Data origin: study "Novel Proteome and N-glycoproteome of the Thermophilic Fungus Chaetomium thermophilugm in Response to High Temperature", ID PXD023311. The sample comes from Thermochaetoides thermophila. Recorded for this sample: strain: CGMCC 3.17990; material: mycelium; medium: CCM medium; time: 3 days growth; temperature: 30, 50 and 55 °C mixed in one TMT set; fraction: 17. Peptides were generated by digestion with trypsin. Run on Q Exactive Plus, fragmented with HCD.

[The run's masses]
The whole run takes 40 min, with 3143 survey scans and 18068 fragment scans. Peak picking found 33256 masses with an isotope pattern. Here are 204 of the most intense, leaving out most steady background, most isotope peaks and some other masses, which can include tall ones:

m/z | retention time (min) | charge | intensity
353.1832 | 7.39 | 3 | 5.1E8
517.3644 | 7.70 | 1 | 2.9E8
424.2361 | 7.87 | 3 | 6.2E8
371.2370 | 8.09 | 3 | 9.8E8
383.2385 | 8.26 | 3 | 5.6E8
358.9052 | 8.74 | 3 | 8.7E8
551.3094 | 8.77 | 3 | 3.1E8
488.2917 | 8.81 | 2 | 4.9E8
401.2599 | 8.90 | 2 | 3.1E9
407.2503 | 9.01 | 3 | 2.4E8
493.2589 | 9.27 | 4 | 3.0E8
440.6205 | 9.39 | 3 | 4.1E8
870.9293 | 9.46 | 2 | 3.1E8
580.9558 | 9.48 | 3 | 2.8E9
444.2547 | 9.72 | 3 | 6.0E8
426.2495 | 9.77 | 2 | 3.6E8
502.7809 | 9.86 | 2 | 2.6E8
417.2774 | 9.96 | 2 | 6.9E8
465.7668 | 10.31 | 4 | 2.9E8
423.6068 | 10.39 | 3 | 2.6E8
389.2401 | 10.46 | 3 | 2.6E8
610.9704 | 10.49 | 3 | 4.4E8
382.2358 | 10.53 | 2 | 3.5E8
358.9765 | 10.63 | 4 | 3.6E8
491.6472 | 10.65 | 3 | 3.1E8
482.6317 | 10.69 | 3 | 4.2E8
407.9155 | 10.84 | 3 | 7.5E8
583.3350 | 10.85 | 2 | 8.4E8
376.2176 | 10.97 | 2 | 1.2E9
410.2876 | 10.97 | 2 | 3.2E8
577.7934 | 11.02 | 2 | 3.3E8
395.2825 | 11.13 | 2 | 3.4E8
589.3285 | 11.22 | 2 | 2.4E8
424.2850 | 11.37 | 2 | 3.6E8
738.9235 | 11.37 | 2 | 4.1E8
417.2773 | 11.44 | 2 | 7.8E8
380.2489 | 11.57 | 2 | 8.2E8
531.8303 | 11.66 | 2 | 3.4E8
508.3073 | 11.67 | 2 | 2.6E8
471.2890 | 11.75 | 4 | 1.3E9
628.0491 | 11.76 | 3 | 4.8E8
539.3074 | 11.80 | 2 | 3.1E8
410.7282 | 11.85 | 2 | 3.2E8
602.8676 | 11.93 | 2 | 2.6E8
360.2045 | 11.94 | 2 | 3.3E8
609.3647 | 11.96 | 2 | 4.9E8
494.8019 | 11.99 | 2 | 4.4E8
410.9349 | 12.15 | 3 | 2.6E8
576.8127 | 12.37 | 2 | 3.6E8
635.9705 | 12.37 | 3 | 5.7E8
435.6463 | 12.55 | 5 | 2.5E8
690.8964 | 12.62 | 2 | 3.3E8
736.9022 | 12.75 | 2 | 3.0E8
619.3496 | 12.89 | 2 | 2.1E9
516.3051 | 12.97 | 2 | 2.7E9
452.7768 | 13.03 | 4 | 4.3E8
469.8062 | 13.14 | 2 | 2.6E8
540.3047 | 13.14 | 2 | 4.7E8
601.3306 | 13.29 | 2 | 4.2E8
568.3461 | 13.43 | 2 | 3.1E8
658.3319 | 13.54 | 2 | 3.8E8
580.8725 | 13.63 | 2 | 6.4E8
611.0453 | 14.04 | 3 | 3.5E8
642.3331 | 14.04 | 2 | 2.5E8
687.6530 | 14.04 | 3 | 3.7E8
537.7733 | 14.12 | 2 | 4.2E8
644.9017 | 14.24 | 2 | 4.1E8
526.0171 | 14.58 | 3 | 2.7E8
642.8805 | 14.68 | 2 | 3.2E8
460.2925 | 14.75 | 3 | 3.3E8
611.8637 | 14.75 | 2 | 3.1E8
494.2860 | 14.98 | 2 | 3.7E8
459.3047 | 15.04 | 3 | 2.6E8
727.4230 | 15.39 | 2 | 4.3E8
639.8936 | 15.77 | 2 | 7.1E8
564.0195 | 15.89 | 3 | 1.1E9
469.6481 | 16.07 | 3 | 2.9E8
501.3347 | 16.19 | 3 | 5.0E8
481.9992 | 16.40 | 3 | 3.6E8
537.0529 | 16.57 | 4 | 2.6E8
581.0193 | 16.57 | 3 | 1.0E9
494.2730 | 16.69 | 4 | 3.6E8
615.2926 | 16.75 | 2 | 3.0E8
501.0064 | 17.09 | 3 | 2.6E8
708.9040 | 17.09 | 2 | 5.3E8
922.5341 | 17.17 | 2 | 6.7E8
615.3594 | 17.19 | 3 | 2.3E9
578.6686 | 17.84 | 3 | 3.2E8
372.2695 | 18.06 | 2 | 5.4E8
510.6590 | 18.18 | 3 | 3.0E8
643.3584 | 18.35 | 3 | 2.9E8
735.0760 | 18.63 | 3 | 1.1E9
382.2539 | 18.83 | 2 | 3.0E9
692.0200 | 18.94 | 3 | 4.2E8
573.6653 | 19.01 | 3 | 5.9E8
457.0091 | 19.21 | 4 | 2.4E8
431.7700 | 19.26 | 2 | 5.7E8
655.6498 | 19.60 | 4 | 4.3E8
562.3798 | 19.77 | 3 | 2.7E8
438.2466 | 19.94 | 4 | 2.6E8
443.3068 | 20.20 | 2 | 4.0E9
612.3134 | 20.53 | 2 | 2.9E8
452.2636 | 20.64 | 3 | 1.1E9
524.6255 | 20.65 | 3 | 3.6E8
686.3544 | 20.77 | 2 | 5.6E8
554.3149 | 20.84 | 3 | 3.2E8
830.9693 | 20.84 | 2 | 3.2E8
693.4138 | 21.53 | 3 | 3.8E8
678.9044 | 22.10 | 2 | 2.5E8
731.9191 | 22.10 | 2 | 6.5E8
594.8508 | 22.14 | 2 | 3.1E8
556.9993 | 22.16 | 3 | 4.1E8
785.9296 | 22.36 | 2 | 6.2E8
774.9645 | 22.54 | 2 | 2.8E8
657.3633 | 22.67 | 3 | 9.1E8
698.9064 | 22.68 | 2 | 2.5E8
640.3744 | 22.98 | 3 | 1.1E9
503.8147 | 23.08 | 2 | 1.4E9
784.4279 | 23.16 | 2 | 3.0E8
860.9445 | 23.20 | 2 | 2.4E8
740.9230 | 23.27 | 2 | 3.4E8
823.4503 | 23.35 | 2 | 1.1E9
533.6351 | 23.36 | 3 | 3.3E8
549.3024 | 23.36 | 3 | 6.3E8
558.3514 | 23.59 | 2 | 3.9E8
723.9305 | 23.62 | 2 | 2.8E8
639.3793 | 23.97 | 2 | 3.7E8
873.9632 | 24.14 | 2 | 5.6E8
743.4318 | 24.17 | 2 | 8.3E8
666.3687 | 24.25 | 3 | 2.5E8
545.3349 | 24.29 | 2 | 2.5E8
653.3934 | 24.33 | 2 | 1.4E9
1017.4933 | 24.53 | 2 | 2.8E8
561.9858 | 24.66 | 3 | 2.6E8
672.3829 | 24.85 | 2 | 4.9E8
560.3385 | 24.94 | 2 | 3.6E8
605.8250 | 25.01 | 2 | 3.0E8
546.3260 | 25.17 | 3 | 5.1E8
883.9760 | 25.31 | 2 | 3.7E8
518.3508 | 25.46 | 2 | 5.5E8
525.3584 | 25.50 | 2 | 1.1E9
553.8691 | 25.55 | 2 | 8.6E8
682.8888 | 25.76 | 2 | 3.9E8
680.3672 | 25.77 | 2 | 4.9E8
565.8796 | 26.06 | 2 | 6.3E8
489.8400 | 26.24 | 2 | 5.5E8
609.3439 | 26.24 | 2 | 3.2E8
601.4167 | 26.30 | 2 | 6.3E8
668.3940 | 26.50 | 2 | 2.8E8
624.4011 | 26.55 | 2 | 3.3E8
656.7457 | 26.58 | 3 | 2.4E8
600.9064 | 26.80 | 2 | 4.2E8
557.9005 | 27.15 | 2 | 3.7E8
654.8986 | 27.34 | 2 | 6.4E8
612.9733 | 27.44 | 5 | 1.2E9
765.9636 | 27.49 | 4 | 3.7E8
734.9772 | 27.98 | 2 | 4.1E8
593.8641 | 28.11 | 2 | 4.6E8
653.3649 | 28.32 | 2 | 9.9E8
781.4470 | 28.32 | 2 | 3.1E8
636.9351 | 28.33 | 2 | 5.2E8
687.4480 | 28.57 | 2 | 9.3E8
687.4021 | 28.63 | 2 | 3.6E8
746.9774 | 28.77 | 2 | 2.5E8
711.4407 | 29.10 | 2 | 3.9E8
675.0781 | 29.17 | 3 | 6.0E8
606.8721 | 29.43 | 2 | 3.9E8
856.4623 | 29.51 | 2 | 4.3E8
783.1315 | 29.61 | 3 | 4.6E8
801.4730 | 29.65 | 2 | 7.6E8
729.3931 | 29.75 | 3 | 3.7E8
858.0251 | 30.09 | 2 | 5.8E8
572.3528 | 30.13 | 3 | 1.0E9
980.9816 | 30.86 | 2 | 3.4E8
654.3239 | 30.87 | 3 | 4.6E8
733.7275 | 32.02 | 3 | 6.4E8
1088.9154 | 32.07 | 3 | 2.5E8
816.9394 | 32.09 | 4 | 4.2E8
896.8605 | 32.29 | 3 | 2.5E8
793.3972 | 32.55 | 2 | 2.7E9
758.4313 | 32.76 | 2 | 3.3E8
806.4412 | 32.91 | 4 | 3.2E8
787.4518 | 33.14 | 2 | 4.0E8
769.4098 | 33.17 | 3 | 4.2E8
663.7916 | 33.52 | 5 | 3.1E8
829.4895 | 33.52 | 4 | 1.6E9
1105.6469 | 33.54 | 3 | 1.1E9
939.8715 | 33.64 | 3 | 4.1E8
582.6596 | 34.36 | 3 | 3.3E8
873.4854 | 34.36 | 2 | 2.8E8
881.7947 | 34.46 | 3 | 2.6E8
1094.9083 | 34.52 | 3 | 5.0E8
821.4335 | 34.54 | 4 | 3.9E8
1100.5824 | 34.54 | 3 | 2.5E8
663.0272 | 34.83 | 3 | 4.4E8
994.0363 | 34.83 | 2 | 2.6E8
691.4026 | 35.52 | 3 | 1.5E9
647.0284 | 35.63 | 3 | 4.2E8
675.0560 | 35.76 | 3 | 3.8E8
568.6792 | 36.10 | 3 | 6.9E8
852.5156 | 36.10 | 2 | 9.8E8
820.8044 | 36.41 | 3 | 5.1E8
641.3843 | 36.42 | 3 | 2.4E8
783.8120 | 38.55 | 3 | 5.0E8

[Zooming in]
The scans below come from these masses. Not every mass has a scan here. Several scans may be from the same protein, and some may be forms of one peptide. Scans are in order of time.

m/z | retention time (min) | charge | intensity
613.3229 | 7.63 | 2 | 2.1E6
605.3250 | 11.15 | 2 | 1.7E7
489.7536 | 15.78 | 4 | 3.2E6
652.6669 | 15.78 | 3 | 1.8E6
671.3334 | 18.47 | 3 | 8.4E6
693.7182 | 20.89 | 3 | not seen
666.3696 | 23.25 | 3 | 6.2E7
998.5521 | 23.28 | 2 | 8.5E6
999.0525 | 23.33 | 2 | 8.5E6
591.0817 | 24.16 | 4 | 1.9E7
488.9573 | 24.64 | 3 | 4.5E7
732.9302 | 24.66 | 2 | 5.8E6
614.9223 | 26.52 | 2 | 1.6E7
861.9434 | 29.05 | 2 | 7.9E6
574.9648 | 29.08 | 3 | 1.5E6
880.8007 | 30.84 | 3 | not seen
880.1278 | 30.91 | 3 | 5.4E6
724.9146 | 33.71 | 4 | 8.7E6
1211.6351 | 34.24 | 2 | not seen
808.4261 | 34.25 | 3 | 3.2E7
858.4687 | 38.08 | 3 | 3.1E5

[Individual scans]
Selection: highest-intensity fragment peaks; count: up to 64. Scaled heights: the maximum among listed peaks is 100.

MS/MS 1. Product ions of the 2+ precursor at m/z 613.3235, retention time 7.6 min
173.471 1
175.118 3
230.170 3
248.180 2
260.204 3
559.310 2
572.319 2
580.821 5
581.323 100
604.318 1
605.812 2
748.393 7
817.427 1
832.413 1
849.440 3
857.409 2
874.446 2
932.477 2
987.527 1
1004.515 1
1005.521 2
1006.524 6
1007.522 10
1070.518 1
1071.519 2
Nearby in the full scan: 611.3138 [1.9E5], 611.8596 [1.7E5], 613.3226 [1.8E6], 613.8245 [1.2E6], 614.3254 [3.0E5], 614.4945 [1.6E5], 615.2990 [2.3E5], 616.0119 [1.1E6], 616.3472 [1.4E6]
Annotation: y1 +R = 175.12, y7 = 748.39, y8 +T = 849.44, y8-NH3 = 832.41, b6-CH4SO = 817.43, b7-CH4SO = 874.45, b8-CH4SO = 987.53, p-CH4SO²⁺ = 581.32, p-H2O²⁺ = 604.32, intact tag = 230.17
Peptide candidates:
#1 [+229.1629]-M[+15.9949]TSTSQGLR [probable]

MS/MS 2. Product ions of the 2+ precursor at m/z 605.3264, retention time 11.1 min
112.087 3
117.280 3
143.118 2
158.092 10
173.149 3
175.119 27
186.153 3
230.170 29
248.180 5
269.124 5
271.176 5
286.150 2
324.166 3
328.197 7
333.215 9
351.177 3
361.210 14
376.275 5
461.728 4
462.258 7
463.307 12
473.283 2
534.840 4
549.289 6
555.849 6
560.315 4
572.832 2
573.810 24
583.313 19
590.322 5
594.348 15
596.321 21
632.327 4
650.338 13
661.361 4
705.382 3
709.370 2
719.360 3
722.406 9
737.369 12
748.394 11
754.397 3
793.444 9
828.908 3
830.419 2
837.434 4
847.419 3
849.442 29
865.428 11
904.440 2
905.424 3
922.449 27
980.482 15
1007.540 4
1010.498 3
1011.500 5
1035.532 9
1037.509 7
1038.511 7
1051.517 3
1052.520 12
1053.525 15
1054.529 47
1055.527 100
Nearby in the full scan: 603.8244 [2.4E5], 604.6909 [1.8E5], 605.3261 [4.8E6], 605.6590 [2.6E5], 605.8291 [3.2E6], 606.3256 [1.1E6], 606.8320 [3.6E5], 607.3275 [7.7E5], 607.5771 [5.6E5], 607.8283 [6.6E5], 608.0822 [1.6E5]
Relative to scan 1, this peptide measures about 15.99 Da lighter. Recurring here: scan 1's y1, y7 and y8.
Annotation: y1 +R = 175.12, y4 +QGL = 473.28, y5 +S = 560.32, y6 +T = 661.36, y7 +S = 748.39, y8 +T = 849.44, b1 +[+229.1629]-M = 361.21, b2 +T = 462.26, b3 +S = 549.29, b4 +T = 650.34, b5 +S = 737.37, b6 +Q = 865.43, b7 +G = 922.45, b8 +L = 1035.53, y1-NH3 = 158.09, y2-NH3 = 271.18, y3-NH3 = 328.20, b4-H2O = 632.33, b5-H2O = 719.36, b6-H2O = 847.42, b7-H2O = 904.44, b7-NH3 = 905.42, a1 = 333.22, a5 = 709.37, a6 = 837.43, a8 = 1007.54, p-H2O²⁺ = 596.32, immonium R-NH3 = 112.09, intact tag = 230.17
Peptide candidates:
#1 [+229.1629]-MTSTSQGLR [secure]

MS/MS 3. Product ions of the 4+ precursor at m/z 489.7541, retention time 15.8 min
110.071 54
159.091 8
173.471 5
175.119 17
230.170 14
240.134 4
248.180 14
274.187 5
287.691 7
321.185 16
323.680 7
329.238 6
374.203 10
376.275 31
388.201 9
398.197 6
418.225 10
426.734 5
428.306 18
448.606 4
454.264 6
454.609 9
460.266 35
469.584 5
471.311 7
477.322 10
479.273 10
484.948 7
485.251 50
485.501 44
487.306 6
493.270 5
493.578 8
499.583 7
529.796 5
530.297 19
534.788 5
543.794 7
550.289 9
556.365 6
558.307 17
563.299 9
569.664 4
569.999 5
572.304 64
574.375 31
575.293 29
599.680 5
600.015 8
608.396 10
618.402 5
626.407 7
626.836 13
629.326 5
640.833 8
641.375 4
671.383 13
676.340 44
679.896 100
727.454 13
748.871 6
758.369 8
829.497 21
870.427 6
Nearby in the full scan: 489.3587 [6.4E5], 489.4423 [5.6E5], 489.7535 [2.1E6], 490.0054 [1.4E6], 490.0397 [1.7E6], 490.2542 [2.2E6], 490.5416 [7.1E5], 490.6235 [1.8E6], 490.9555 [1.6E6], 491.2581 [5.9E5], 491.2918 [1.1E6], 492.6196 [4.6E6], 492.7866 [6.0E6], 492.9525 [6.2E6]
Annotation: y1 +R = 175.12, y2 +V = 274.19, y3 +W = 460.27, y4 +D = 575.29, y5 +T = 676.34, y7 +GH = 870.43, b3²⁺ +[+229.1629]-MER = 323.68, b4²⁺ +E = 388.20, b6²⁺ +PL = 493.27, b7²⁺ +T = 543.79, b8²⁺ +G = 572.30, b9²⁺ +H = 640.83, b11²⁺ +TD = 748.87, b11³⁺ = 499.58, y6-H2O²⁺ = 398.20, b3-NH3 = 629.33, b4-NH3 = 758.37, b7-H2O²⁺ = 534.79, b8-H2O²⁺ = 563.30, p-H2O⁴⁺ = 485.25, p-NH3⁴⁺ = 485.50, immonium H = 110.07, immonium W = 159.09, intact tag = 230.17
Peptide candidates:
#1 [+229.1629]-MEREPLTGHTDWVR [secure]

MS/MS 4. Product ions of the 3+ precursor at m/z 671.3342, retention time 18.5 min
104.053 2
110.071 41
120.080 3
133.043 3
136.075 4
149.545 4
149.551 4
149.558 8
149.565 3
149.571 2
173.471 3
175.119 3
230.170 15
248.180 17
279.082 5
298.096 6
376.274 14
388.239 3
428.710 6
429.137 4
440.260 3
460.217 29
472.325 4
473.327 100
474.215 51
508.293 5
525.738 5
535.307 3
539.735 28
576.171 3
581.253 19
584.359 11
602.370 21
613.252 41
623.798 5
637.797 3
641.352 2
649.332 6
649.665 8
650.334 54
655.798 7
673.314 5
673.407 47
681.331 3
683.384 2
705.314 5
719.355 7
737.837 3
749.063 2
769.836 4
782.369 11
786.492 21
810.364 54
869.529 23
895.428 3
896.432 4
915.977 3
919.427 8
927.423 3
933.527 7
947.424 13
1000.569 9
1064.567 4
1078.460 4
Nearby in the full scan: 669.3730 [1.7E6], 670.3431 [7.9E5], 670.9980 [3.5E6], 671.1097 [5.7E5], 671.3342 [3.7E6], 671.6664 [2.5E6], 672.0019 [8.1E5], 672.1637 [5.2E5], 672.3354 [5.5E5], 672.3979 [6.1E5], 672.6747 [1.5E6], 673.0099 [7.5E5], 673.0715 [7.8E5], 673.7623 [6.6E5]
Annotation: y1 +K[+229.1629] = 376.27, y2 +P = 473.33, y3 +E = 602.37, y4 +A = 673.41, y5 +I = 786.49, y6 +M[+15.9949] = 933.53, y7 +M = 1064.57, y9²⁺ +C[+57.0215]H = 681.33, b2 +[+229.1629]-GT = 388.24, b3 +F = 535.31, b4 +D = 650.33, b5 +C[+57.0215] = 810.36, b6 +H = 947.42, b6²⁺ = 474.22, b7 +M = 1078.46, b7²⁺ = 539.74, b8²⁺ +M[+15.9949] = 613.25, b10²⁺ +IA = 705.31, b11²⁺ +E = 769.84, y3-H2O = 584.36, y6-CH4SO = 869.53, y7-CH4SO = 1000.57, y9-CH4SO²⁺ = 649.33, a5 = 782.37, a6 = 919.43, p-CH4SO³⁺ = 649.67, internal MM[+15.9949] = 279.08, internal C[+57.0215]H = 298.10, internal C[+57.0215]HM = 429.14, internal C[+57.0215]HMM[+15.9949] = 576.17, immonium M = 104.05, immonium H = 110.07, immonium F = 120.08, immonium C(cam) = 133.04, intact tag = 230.17
Peptide candidates:
#1 [+229.1629]-GTFDC[+57.0215]HMM[+15.9949]IAEPK[+229.1629] selected as M+1 [secure]

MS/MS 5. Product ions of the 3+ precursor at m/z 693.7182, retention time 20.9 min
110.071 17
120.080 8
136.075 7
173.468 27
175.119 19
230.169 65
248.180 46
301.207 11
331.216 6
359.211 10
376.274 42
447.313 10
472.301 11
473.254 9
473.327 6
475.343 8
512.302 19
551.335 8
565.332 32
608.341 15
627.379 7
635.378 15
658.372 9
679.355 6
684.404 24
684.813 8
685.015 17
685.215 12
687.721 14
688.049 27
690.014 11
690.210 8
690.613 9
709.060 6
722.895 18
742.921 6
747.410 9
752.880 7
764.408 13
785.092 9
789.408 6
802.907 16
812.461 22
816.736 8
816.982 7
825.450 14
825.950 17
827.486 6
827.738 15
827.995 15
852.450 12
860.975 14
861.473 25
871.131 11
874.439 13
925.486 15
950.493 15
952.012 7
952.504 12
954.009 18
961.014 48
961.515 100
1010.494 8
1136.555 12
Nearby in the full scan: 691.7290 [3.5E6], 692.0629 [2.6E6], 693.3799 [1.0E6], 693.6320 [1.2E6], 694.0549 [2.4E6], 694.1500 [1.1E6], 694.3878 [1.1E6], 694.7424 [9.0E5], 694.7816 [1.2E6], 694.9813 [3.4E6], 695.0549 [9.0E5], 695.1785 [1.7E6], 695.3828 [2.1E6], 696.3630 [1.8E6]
Annotation: y1 +K[+229.1629] = 376.27, y2 +V = 475.34, y3 +C[+57.0215] = 635.38, y4 +E = 764.41, y5 +W = 950.49, y7 +GE = 1136.56, y8²⁺ +K[+229.1629] = 747.41, y10²⁺ +NL = 860.98, b1 +[+229.1629]-E = 359.21, b2 +N = 473.25, b4²⁺ +LK[+229.1629] = 472.30, b6²⁺ +GE = 565.33, b7²⁺ +W = 658.37, b8²⁺ +E = 722.90, b9²⁺ +C[+57.0215] = 802.91, a1 = 331.22, p-H2O³⁺ = 687.72, p-NH3³⁺ = 688.05, intact tag = 230.17, y10²⁺+i = 861.47
Peptide candidates:
#1 [+229.1629]-ENLK[+229.1629]GEWEC[+57.0215]VK[+229.1629] [secure]

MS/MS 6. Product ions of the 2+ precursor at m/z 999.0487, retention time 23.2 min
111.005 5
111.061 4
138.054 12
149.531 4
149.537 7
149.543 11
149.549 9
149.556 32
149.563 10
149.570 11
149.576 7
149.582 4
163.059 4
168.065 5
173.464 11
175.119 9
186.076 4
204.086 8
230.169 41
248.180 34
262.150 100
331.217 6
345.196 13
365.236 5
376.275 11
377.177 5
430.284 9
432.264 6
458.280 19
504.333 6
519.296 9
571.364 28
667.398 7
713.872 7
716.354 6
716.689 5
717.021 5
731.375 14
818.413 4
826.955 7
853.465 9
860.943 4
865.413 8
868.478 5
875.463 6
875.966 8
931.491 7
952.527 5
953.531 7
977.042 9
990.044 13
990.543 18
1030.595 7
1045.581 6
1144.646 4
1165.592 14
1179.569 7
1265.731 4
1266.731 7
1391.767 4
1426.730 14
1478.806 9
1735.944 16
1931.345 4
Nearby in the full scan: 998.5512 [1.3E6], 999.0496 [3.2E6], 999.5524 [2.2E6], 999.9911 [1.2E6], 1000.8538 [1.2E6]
Annotation: y1 +K[+229.1629] = 376.28, y2 +Q = 504.33, y3 +Y = 667.40, y5 +GE = 853.47, y6 +V = 952.53, y9 +SLI = 1265.73, b1 +[+229.1629]-T = 331.22, b2 +T = 432.26, b3 +S = 519.30, b5 +PD = 731.38, b6 +S = 818.41, b7 +L = 931.49, p-NH3²⁺ = 990.04, intact tag = 230.17, y6+i = 953.53, p-NH3²⁺+i = 990.54, y9+i = 1266.73
Peptide candidates:
#1 [+229.1629]-TTSPDSLIVGEYQK[+229.1629] selected as M+1 [probable]

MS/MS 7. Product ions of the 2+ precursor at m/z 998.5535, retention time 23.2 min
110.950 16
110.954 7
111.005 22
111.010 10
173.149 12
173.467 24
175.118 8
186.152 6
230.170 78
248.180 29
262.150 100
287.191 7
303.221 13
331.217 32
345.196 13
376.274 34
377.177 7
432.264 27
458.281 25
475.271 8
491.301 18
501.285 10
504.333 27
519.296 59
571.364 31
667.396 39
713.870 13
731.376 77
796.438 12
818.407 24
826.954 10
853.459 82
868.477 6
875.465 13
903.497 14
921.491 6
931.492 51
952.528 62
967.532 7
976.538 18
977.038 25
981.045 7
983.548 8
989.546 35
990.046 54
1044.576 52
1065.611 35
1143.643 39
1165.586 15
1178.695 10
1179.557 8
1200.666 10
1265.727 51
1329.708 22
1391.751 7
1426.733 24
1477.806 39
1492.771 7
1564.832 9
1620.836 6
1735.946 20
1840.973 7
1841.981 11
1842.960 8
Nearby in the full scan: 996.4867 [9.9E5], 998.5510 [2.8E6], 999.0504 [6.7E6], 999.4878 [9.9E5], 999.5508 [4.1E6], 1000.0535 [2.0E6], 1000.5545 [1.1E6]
Annotation: y1 +K[+229.1629] = 376.27, y2 +Q = 504.33, y3 +Y = 667.40, y4 +E = 796.44, y5 +G = 853.46, y6 +V = 952.53, y7 +I = 1065.61, y8 +L = 1178.70, y9 +S = 1265.73, y11 +PD = 1477.81, y12 +S = 1564.83, b1 +[+229.1629]-T = 331.22, b2 +T = 432.26, b3 +S = 519.30, b5 +PD = 731.38, b6 +S = 818.41, b7 +L = 931.49, b8 +I = 1044.58, b9 +V = 1143.64, b10 +G = 1200.67, b11 +E = 1329.71, b12 +Y = 1492.77, b13 +Q = 1620.84, b3-H2O = 501.29, a1 = 303.22, a3 = 491.30, a7 = 903.50, p-H2O²⁺ = 989.55, p-NH3²⁺ = 990.05, intact tag = 230.17
Peptide candidates:
#1 [+229.1629]-TTSPDSLIVGEYQK[+229.1629] [secure]

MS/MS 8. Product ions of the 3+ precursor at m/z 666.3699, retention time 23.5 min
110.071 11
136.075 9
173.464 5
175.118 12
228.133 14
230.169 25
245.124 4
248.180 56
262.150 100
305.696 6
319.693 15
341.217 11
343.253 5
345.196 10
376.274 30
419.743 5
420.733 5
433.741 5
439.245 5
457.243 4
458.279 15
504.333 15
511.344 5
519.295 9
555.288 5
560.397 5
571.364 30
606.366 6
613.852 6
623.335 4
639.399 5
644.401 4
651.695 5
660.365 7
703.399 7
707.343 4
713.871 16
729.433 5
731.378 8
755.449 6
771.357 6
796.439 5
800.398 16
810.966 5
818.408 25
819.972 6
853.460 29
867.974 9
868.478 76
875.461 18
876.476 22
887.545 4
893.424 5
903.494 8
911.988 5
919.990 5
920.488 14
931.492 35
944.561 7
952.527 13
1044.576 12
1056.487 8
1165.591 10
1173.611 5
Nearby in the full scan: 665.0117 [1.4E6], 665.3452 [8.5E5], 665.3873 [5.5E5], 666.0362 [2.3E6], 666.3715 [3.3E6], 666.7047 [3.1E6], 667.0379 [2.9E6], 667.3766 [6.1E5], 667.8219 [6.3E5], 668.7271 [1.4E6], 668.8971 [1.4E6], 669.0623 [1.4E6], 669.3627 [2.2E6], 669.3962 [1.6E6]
Annotation: y1 +K[+229.1629] = 376.27, y2 +Q = 504.33, y4 +EY = 796.44, y5 +G = 853.46, y6 +V = 952.53, b3 +[+229.1629]-TTS = 519.30, b5 +PD = 731.38, b6 +S = 818.41, b7 +L = 931.49, b8 +I = 1044.58, b6-H2O = 800.40, a7 = 903.49, p-NH3³⁺ = 660.37, immonium Y = 136.08, intact tag = 230.17
Peptide candidates:
#1 [+229.1629]-TTSPDSLIVGEYQK[+229.1629] selected as M+1 [secure]

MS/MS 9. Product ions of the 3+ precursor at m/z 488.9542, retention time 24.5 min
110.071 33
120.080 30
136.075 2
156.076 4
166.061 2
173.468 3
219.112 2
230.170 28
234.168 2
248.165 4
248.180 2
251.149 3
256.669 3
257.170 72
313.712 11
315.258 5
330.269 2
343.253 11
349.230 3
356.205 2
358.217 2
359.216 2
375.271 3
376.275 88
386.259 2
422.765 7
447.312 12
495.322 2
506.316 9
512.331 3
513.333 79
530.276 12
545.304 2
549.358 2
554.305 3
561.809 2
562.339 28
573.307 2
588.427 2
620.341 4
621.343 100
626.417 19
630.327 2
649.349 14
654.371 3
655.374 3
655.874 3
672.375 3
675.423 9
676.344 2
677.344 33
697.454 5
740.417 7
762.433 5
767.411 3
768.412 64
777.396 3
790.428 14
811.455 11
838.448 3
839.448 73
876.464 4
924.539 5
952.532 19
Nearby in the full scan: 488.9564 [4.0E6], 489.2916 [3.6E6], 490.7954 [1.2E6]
Annotation: y1 +K[+229.1629] = 376.28, y2 +H = 513.33, y2²⁺ = 257.17, y3 +L = 626.42, y3²⁺ = 313.71, y4 +A = 697.45, y4²⁺ = 349.23, y5²⁺ +F = 422.77, y7²⁺ +YD = 561.81, b1 +[+229.1629]-I = 343.25, b2 +Y = 506.32, b3 +D = 621.34, b4 +F = 768.41, b5 +A = 839.45, b6 +L = 952.53, b7²⁺ +H = 545.30, y2-H2O = 495.32, a1 = 315.26, a4 = 740.42, a5 = 811.46, a6 = 924.54, internal FA = 219.11, internal LH = 251.15, immonium H = 110.07, immonium F = 120.08, immonium Y = 136.08, intact tag = 230.17
Peptide candidates:
#1 [+229.1629]-IYDFALHK[+229.1629] [probable]

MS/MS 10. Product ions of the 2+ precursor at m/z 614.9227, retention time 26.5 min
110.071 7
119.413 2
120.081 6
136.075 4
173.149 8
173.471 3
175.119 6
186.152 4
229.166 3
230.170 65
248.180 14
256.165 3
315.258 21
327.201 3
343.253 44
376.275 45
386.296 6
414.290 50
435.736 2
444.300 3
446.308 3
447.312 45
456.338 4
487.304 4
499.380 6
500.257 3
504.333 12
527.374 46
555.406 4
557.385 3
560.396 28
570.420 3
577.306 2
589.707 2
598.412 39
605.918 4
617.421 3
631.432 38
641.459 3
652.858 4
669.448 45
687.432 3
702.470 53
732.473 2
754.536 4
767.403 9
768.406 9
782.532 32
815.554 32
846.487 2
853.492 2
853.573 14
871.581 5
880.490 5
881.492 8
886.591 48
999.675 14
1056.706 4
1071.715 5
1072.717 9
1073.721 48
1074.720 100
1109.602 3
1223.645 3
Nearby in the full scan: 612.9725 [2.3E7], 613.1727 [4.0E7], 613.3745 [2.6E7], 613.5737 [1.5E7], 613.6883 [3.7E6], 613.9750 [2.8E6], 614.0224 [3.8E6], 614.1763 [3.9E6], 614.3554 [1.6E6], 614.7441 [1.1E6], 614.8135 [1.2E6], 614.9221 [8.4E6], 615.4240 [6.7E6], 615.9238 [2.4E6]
Annotation: y1 +K[+229.1629] = 376.28, y2 +A = 447.31, y3 +I = 560.40, y4 +A = 631.43, y5 +A = 702.47, y6 +L = 815.55, y7 +A = 886.59, b1 +[+229.1629]-L = 343.25, b2 +A = 414.29, b3 +L = 527.37, b4 +A = 598.41, b5 +A = 669.45, b6 +I = 782.53, b7 +A = 853.57, a1 = 315.26, a2 = 386.30, a3 = 499.38, a4 = 570.42, a6 = 754.54, p-H2O²⁺ = 605.92, internal ALA = 256.17, internal ALAA = 327.20, intact tag = 230.17
Peptide candidates:
#1 [+229.1629]-LALAAIAK[+229.1629] [secure]

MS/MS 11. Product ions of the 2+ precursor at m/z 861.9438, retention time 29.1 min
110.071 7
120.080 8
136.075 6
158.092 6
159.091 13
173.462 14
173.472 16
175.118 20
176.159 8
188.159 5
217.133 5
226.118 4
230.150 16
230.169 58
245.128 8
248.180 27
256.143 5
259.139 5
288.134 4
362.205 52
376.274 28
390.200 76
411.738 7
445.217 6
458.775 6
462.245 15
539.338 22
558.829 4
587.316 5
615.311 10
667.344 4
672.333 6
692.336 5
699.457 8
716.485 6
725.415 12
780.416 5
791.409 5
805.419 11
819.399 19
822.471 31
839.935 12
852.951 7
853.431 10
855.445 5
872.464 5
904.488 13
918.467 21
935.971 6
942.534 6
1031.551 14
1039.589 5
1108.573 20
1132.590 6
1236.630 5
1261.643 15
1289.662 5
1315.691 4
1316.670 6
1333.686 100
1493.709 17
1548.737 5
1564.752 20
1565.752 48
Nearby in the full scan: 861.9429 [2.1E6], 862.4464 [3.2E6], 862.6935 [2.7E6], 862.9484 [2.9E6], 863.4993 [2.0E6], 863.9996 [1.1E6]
Annotation: y1 +R = 175.12, y3 +WT = 462.25, y5 +TE = 692.34, y6 +L = 805.42, y7 +V = 904.49, y9 +GF = 1108.57, y10 +Q = 1236.63, y11 +P = 1333.69, y11²⁺ = 667.34, b1 +[+229.1629]-C[+57.0215] = 390.20, b3 +PQ = 615.31, b4 +G = 672.33, b5 +F = 819.40, b6 +V = 918.47, b7 +L = 1031.55, b8 +T = 1132.59, b9 +E = 1261.64, y1-NH3 = 158.09, y2-NH3 = 259.14, y3-NH3 = 445.22, y11-NH3 = 1316.67, a1 = 362.21, a3 = 587.32, a5 = 791.41, p-NH3²⁺ = 853.43, internal PQ = 226.12, internal WT = 288.13, immonium F = 120.08, immonium W = 159.09, intact tag = 230.17
Peptide candidates:
#1 [+229.1629]-C[+57.0215]PQGFVLTEWTR [secure]

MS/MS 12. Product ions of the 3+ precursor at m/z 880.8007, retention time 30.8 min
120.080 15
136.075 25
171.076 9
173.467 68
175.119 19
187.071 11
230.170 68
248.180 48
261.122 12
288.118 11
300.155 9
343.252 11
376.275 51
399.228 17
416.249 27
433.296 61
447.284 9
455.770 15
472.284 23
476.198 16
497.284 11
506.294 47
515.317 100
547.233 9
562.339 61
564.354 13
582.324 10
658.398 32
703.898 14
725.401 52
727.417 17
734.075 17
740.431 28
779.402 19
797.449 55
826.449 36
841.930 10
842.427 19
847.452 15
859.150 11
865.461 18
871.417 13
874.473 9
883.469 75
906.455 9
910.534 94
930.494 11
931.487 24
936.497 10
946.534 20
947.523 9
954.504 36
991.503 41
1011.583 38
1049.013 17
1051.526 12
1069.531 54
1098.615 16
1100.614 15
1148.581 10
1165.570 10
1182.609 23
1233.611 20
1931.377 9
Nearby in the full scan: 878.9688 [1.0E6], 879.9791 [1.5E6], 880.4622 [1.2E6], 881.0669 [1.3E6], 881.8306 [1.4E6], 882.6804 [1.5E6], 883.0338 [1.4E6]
Annotation: y1 +K[+229.1629] = 376.28, y2 +G = 433.30, y3 +E = 562.34, y4 +Y = 725.40, y5 +T = 826.45, y6 +G = 883.47, y7 +A = 954.50, y8 +D = 1069.53, y9 +L = 1182.61, b1 +[+229.1629]-W = 416.25, b2 +V = 515.32, b4 +PQ = 740.43, b5 +G = 797.45, b6 +I = 910.53, b7 +T = 1011.58, b8 +S = 1098.62, y6-H2O = 865.46, y7-H2O = 936.50, y8-H2O = 1051.53, internal AD = 187.07, internal TAD = 288.12, internal DAL = 300.16, immonium Y = 136.08, intact tag = 230.17
Peptide candidates:
#1 [+229.1629]-WVPQGITSTADALDAGTYEGK[+229.1629] selected as M+2 [secure]

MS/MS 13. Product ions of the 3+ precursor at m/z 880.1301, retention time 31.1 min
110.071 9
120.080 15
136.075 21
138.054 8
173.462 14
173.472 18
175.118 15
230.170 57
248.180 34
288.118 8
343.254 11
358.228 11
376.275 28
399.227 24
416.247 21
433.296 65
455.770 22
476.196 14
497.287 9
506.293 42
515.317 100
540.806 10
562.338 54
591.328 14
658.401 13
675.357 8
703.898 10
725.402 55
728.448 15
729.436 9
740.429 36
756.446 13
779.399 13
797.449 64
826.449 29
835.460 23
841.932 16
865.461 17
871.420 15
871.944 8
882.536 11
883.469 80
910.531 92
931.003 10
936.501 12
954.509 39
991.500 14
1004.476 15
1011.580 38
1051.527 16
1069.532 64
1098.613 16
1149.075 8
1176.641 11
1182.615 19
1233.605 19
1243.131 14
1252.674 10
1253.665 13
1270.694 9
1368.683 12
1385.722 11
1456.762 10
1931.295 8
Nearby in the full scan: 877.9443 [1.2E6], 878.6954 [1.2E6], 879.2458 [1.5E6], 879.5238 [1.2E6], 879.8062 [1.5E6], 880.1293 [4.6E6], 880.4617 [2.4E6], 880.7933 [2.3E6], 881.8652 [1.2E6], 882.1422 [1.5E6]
Annotation: y1 +K[+229.1629] = 376.28, y2 +G = 433.30, y3 +E = 562.34, y4 +Y = 725.40, y5 +T = 826.45, y6 +G = 883.47, y7 +A = 954.51, y8 +D = 1069.53, y9 +L = 1182.62, y10 +A = 1253.67, y11 +D = 1368.68, b1 +[+229.1629]-W = 416.25, b2 +V = 515.32, b4 +PQ = 740.43, b5 +G = 797.45, b6 +I = 910.53, b7 +T = 1011.58, b8 +S = 1098.61, b10 +TA = 1270.69, b11 +D = 1385.72, b12 +A = 1456.76, y6-H2O = 865.46, y7-H2O = 936.50, y8-H2O = 1051.53, a6 = 882.54, internal TAD = 288.12, immonium Y = 136.08, intact tag = 230.17
Peptide candidates:
#1 [+229.1629]-WVPQGITSTADALDAGTYEGK[+229.1629] [secure]

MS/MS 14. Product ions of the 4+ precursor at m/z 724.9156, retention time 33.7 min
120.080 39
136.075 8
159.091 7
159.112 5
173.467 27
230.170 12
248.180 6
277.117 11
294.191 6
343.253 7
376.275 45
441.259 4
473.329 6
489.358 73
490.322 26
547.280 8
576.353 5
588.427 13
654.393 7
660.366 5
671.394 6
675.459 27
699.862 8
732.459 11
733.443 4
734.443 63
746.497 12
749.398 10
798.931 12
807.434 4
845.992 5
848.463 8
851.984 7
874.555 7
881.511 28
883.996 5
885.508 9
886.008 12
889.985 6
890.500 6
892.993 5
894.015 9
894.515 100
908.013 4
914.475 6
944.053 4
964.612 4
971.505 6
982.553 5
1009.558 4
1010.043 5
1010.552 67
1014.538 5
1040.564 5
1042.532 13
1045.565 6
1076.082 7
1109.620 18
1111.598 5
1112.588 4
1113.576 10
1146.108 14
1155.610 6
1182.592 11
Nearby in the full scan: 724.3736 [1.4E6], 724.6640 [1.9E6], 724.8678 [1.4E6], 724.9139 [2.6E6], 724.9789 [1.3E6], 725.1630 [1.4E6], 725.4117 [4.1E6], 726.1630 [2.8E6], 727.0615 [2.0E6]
Annotation: y1 +K[+229.1629] = 376.28, y2 +L = 489.36, y3 +V = 588.43, y4 +S = 675.46, y5 +A = 746.50, y7 +GA = 874.56, y12²⁺ = 845.99, y13²⁺ +P = 894.52, y14²⁺ +V = 944.05, b1 +[+229.1629]-L = 343.25, b2 +F = 490.32, b4 +PF = 734.44, b5 +F = 881.51, b6 +E = 1010.55, b7 +V = 1109.62, b11²⁺ = 890.50, b14²⁺ +NEG = 1040.56, b15²⁺ +A = 1076.08, b16²⁺ +A = 1111.60, y13-H2O²⁺ = 885.51, y13-NH3²⁺ = 886.01, b17-H2O²⁺ = 1146.11, a6 = 982.55, internal FE = 277.12, internal PTK[+229.1629]D = 671.39, internal PTK[+229.1629]DNE = 914.48, immonium F = 120.08, intact tag = 230.17
Peptide candidates:
#1 [+229.1629]-LFPFFEVPTK[+229.1629]DNEGAASVLK[+229.1629] [secure]

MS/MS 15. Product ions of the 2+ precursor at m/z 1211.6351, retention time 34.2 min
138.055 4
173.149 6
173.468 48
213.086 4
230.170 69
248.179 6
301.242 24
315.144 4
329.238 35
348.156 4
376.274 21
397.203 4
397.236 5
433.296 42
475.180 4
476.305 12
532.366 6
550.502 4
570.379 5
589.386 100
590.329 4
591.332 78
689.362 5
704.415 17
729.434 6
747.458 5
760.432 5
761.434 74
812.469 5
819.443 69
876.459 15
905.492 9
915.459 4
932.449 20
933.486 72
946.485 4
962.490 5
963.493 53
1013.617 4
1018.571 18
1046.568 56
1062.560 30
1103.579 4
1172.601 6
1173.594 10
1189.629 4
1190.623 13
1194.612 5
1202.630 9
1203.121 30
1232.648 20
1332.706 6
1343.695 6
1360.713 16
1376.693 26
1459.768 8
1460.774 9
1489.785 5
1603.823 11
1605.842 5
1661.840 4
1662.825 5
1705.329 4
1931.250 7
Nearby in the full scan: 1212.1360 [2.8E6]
Annotation: y1 +K[+229.1629] = 376.27, y2 +G = 433.30, y3 +V = 532.37, y4 +G = 589.39, y6 +GD = 761.43, y7 +D = 876.46, y8 +S = 963.49, y9 +V = 1062.56, y10 +Q = 1190.62, y11 +W = 1376.69, y12 +I = 1489.79, y13 +N = 1603.82, b1 +[+229.1629]-V = 329.24, b2 +F = 476.31, b3 +D = 591.33, b4 +L = 704.42, b5 +D = 819.44, b6 +N = 933.49, b7 +I = 1046.57, b8 +W = 1232.65, b9 +Q = 1360.71, b10 +V = 1459.77, b12 +SD = 1661.84, y10-H2O = 1172.60, y10-NH3 = 1173.59, a1 = 301.24, a6 = 905.49, a7 = 1018.57, a9 = 1332.71, p-H2O²⁺ = 1202.63, p-NH3²⁺ = 1203.12, internal WQ = 315.14, intact tag = 230.17, b10+i = 1460.77
Peptide candidates:
#1 [+229.1629]-VFDLDNIWQVSDGDGVGK[+229.1629] [secure]

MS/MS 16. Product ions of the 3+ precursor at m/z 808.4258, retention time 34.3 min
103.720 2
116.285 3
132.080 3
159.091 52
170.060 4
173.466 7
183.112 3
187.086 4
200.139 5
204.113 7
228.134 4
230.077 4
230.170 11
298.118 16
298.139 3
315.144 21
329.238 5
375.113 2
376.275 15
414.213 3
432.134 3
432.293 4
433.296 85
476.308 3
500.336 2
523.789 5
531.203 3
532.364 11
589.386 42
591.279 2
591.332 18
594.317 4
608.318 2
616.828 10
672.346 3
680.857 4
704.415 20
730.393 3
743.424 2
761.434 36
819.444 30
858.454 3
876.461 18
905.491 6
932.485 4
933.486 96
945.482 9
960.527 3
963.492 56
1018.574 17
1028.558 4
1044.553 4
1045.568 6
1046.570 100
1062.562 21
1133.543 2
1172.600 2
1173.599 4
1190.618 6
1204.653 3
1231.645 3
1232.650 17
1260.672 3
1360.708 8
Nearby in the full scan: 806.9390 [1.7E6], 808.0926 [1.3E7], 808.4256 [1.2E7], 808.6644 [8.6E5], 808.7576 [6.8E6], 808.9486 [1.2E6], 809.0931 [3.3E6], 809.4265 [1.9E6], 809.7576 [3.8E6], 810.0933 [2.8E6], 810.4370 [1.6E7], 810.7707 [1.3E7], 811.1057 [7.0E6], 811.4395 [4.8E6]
Annotation: y1 +K[+229.1629] = 376.28, y2 +G = 433.30, y3 +V = 532.36, y4 +G = 589.39, y6 +GD = 761.43, y7 +D = 876.46, y8 +S = 963.49, y9 +V = 1062.56, y10 +Q = 1190.62, b1 +[+229.1629]-V = 329.24, b2 +F = 476.31, b3 +D = 591.33, b4 +L = 704.42, b5 +D = 819.44, b6 +N = 933.49, b7 +I = 1046.57, b8 +W = 1232.65, b9 +Q = 1360.71, y6-H2O = 743.42, y7-H2O = 858.45, y8-H2O = 945.48, y9-H2O = 1044.55, y10-H2O = 1172.60, y10-NH3 = 1173.60, b7-H2O = 1028.56, a6 = 905.49, a7 = 1018.57, a8 = 1204.65, internal NI-CO = 200.14, internal NI = 228.13, internal DN = 230.08, internal WQ = 315.14, internal SDGD = 375.11, internal NIW = 414.21, immonium W = 159.09, intact tag = 230.17
Peptide candidates:
#1 [+229.1629]-VFDLDNIWQVSDGDGVGK[+229.1629] selected as M+1 [secure]

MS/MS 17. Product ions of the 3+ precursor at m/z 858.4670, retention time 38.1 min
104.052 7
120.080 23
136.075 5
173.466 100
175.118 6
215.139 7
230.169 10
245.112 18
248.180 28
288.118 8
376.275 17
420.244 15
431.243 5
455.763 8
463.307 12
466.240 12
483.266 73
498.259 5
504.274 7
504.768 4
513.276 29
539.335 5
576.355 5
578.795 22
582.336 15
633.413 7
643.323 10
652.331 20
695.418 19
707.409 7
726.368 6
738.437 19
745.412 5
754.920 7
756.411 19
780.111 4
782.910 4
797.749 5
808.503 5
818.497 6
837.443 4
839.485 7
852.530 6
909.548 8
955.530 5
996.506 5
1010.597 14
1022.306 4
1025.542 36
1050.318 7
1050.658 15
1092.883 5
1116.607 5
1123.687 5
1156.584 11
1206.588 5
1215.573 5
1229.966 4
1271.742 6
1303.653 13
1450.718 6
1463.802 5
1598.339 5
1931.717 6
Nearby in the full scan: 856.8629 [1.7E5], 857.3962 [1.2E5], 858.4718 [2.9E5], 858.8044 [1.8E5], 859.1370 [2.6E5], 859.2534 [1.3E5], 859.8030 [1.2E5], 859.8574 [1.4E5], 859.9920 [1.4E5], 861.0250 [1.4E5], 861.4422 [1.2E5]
Annotation: y1 +R = 175.12, y4 +PPN = 483.27, y5 +V = 582.34, y6 +L = 695.42, y7 +L = 808.50, y8 +T = 909.55, y9 +T = 1010.60, y10 +I = 1123.69, b2 +[+229.1629]-NS = 431.24, b5 +PPL = 738.44, b6 +T = 839.49, b8 +AD = 1025.54, b9 +M = 1156.58, b10 +F = 1303.65, b11 +F = 1450.72, y4-NH3 = 466.24, internal TAD = 288.12, immonium M = 104.05, immonium F = 120.08, intact tag = 230.17
Peptide candidates:
#1 [+229.1629]-NSPPLTADMFFITTLLVPPNR [secure]

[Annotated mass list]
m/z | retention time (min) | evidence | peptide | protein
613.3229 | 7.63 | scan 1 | [+229.1629]-M[+15.9949]TSTSQGLR | Secreted protein (G0SFS7)
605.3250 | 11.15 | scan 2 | [+229.1629]-MTSTSQGLR | Secreted protein (G0SFS7)
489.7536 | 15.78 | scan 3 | [+229.1629]-MEREPLTGHTDWVR | SEC13
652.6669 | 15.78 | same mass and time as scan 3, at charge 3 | [+229.1629]-MEREPLTGHTDWVR | SEC13
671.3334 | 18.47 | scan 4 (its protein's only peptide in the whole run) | [+229.1629]-GTFDC[+57.0215]HMM[+15.9949]IAEPK[+229.1629] selected as M+1 | Ribulose-phosphate 3-epimerase (G0RZI6) (rests on one peptide)
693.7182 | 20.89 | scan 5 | [+229.1629]-ENLK[+229.1629]GEWEC[+57.0215]VK[+229.1629] | SEC13
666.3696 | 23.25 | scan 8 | [+229.1629]-TTSPDSLIVGEYQK[+229.1629] selected as M+1 | Secreted protein (G0SFS7)
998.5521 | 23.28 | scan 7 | [+229.1629]-TTSPDSLIVGEYQK[+229.1629] | Secreted protein (G0SFS7)
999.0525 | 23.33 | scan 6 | [+229.1629]-TTSPDSLIVGEYQK[+229.1629] selected as M+1 | Secreted protein (G0SFS7)
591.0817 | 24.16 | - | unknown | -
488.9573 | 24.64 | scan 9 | [+229.1629]-IYDFALHK[+229.1629] | SEC13
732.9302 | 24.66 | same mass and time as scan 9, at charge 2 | [+229.1629]-IYDFALHK[+229.1629] | SEC13
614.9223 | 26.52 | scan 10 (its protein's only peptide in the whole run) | [+229.1629]-LALAAIAK[+229.1629] | Microbial-type PARG catalytic domain-containing protein (G0S4C6) (rests on one peptide)
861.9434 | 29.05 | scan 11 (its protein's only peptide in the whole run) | [+229.1629]-C[+57.0215]PQGFVLTEWTR | Urea transport protein (G0S112) (rests on one peptide)
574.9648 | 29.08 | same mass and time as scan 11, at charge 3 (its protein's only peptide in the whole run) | [+229.1629]-C[+57.0215]PQGFVLTEWTR | Urea transport protein (G0S112) (rests on one peptide)
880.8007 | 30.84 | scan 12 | [+229.1629]-WVPQGITSTADALDAGTYEGK[+229.1629] selected as M+2 | Secreted protein (G0SFS7)
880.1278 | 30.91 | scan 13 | [+229.1629]-WVPQGITSTADALDAGTYEGK[+229.1629] | Secreted protein (G0SFS7)
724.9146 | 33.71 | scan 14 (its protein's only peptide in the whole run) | [+229.1629]-LFPFFEVPTK[+229.1629]DNEGAASVLK[+229.1629] | protein disulfide-isomerase (G0SC20) (rests on one peptide)
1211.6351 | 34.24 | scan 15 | [+229.1629]-VFDLDNIWQVSDGDGVGK[+229.1629] | Secreted protein (G0SFS7)
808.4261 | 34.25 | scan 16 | [+229.1629]-VFDLDNIWQVSDGDGVGK[+229.1629] selected as M+1 | Secreted protein (G0SFS7)
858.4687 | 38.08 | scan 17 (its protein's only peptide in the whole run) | [+229.1629]-NSPPLTADMFFITTLLVPPNR | DNA-directed RNA polymerase subunit (G0RZH3) (rests on one peptide)

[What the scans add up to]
- Scans 1, 2, 6, 7, 8, 12, 13, 15 and 16: 4 peptides of Secreted protein (CTHT_0071970, G0SFS7, Chaetomium thermophilum). These scans cover residues 72-80, 95-115, 184-201 and 240-253 of its 373 residues.
- Scans 3, 5 and 9: 3 peptides of Protein transport protein SEC13 (SEC13, G0SA60, Chaetomium thermophilum). These scans cover residues 100-107, 208-221 and 294-304 of its 308 residues.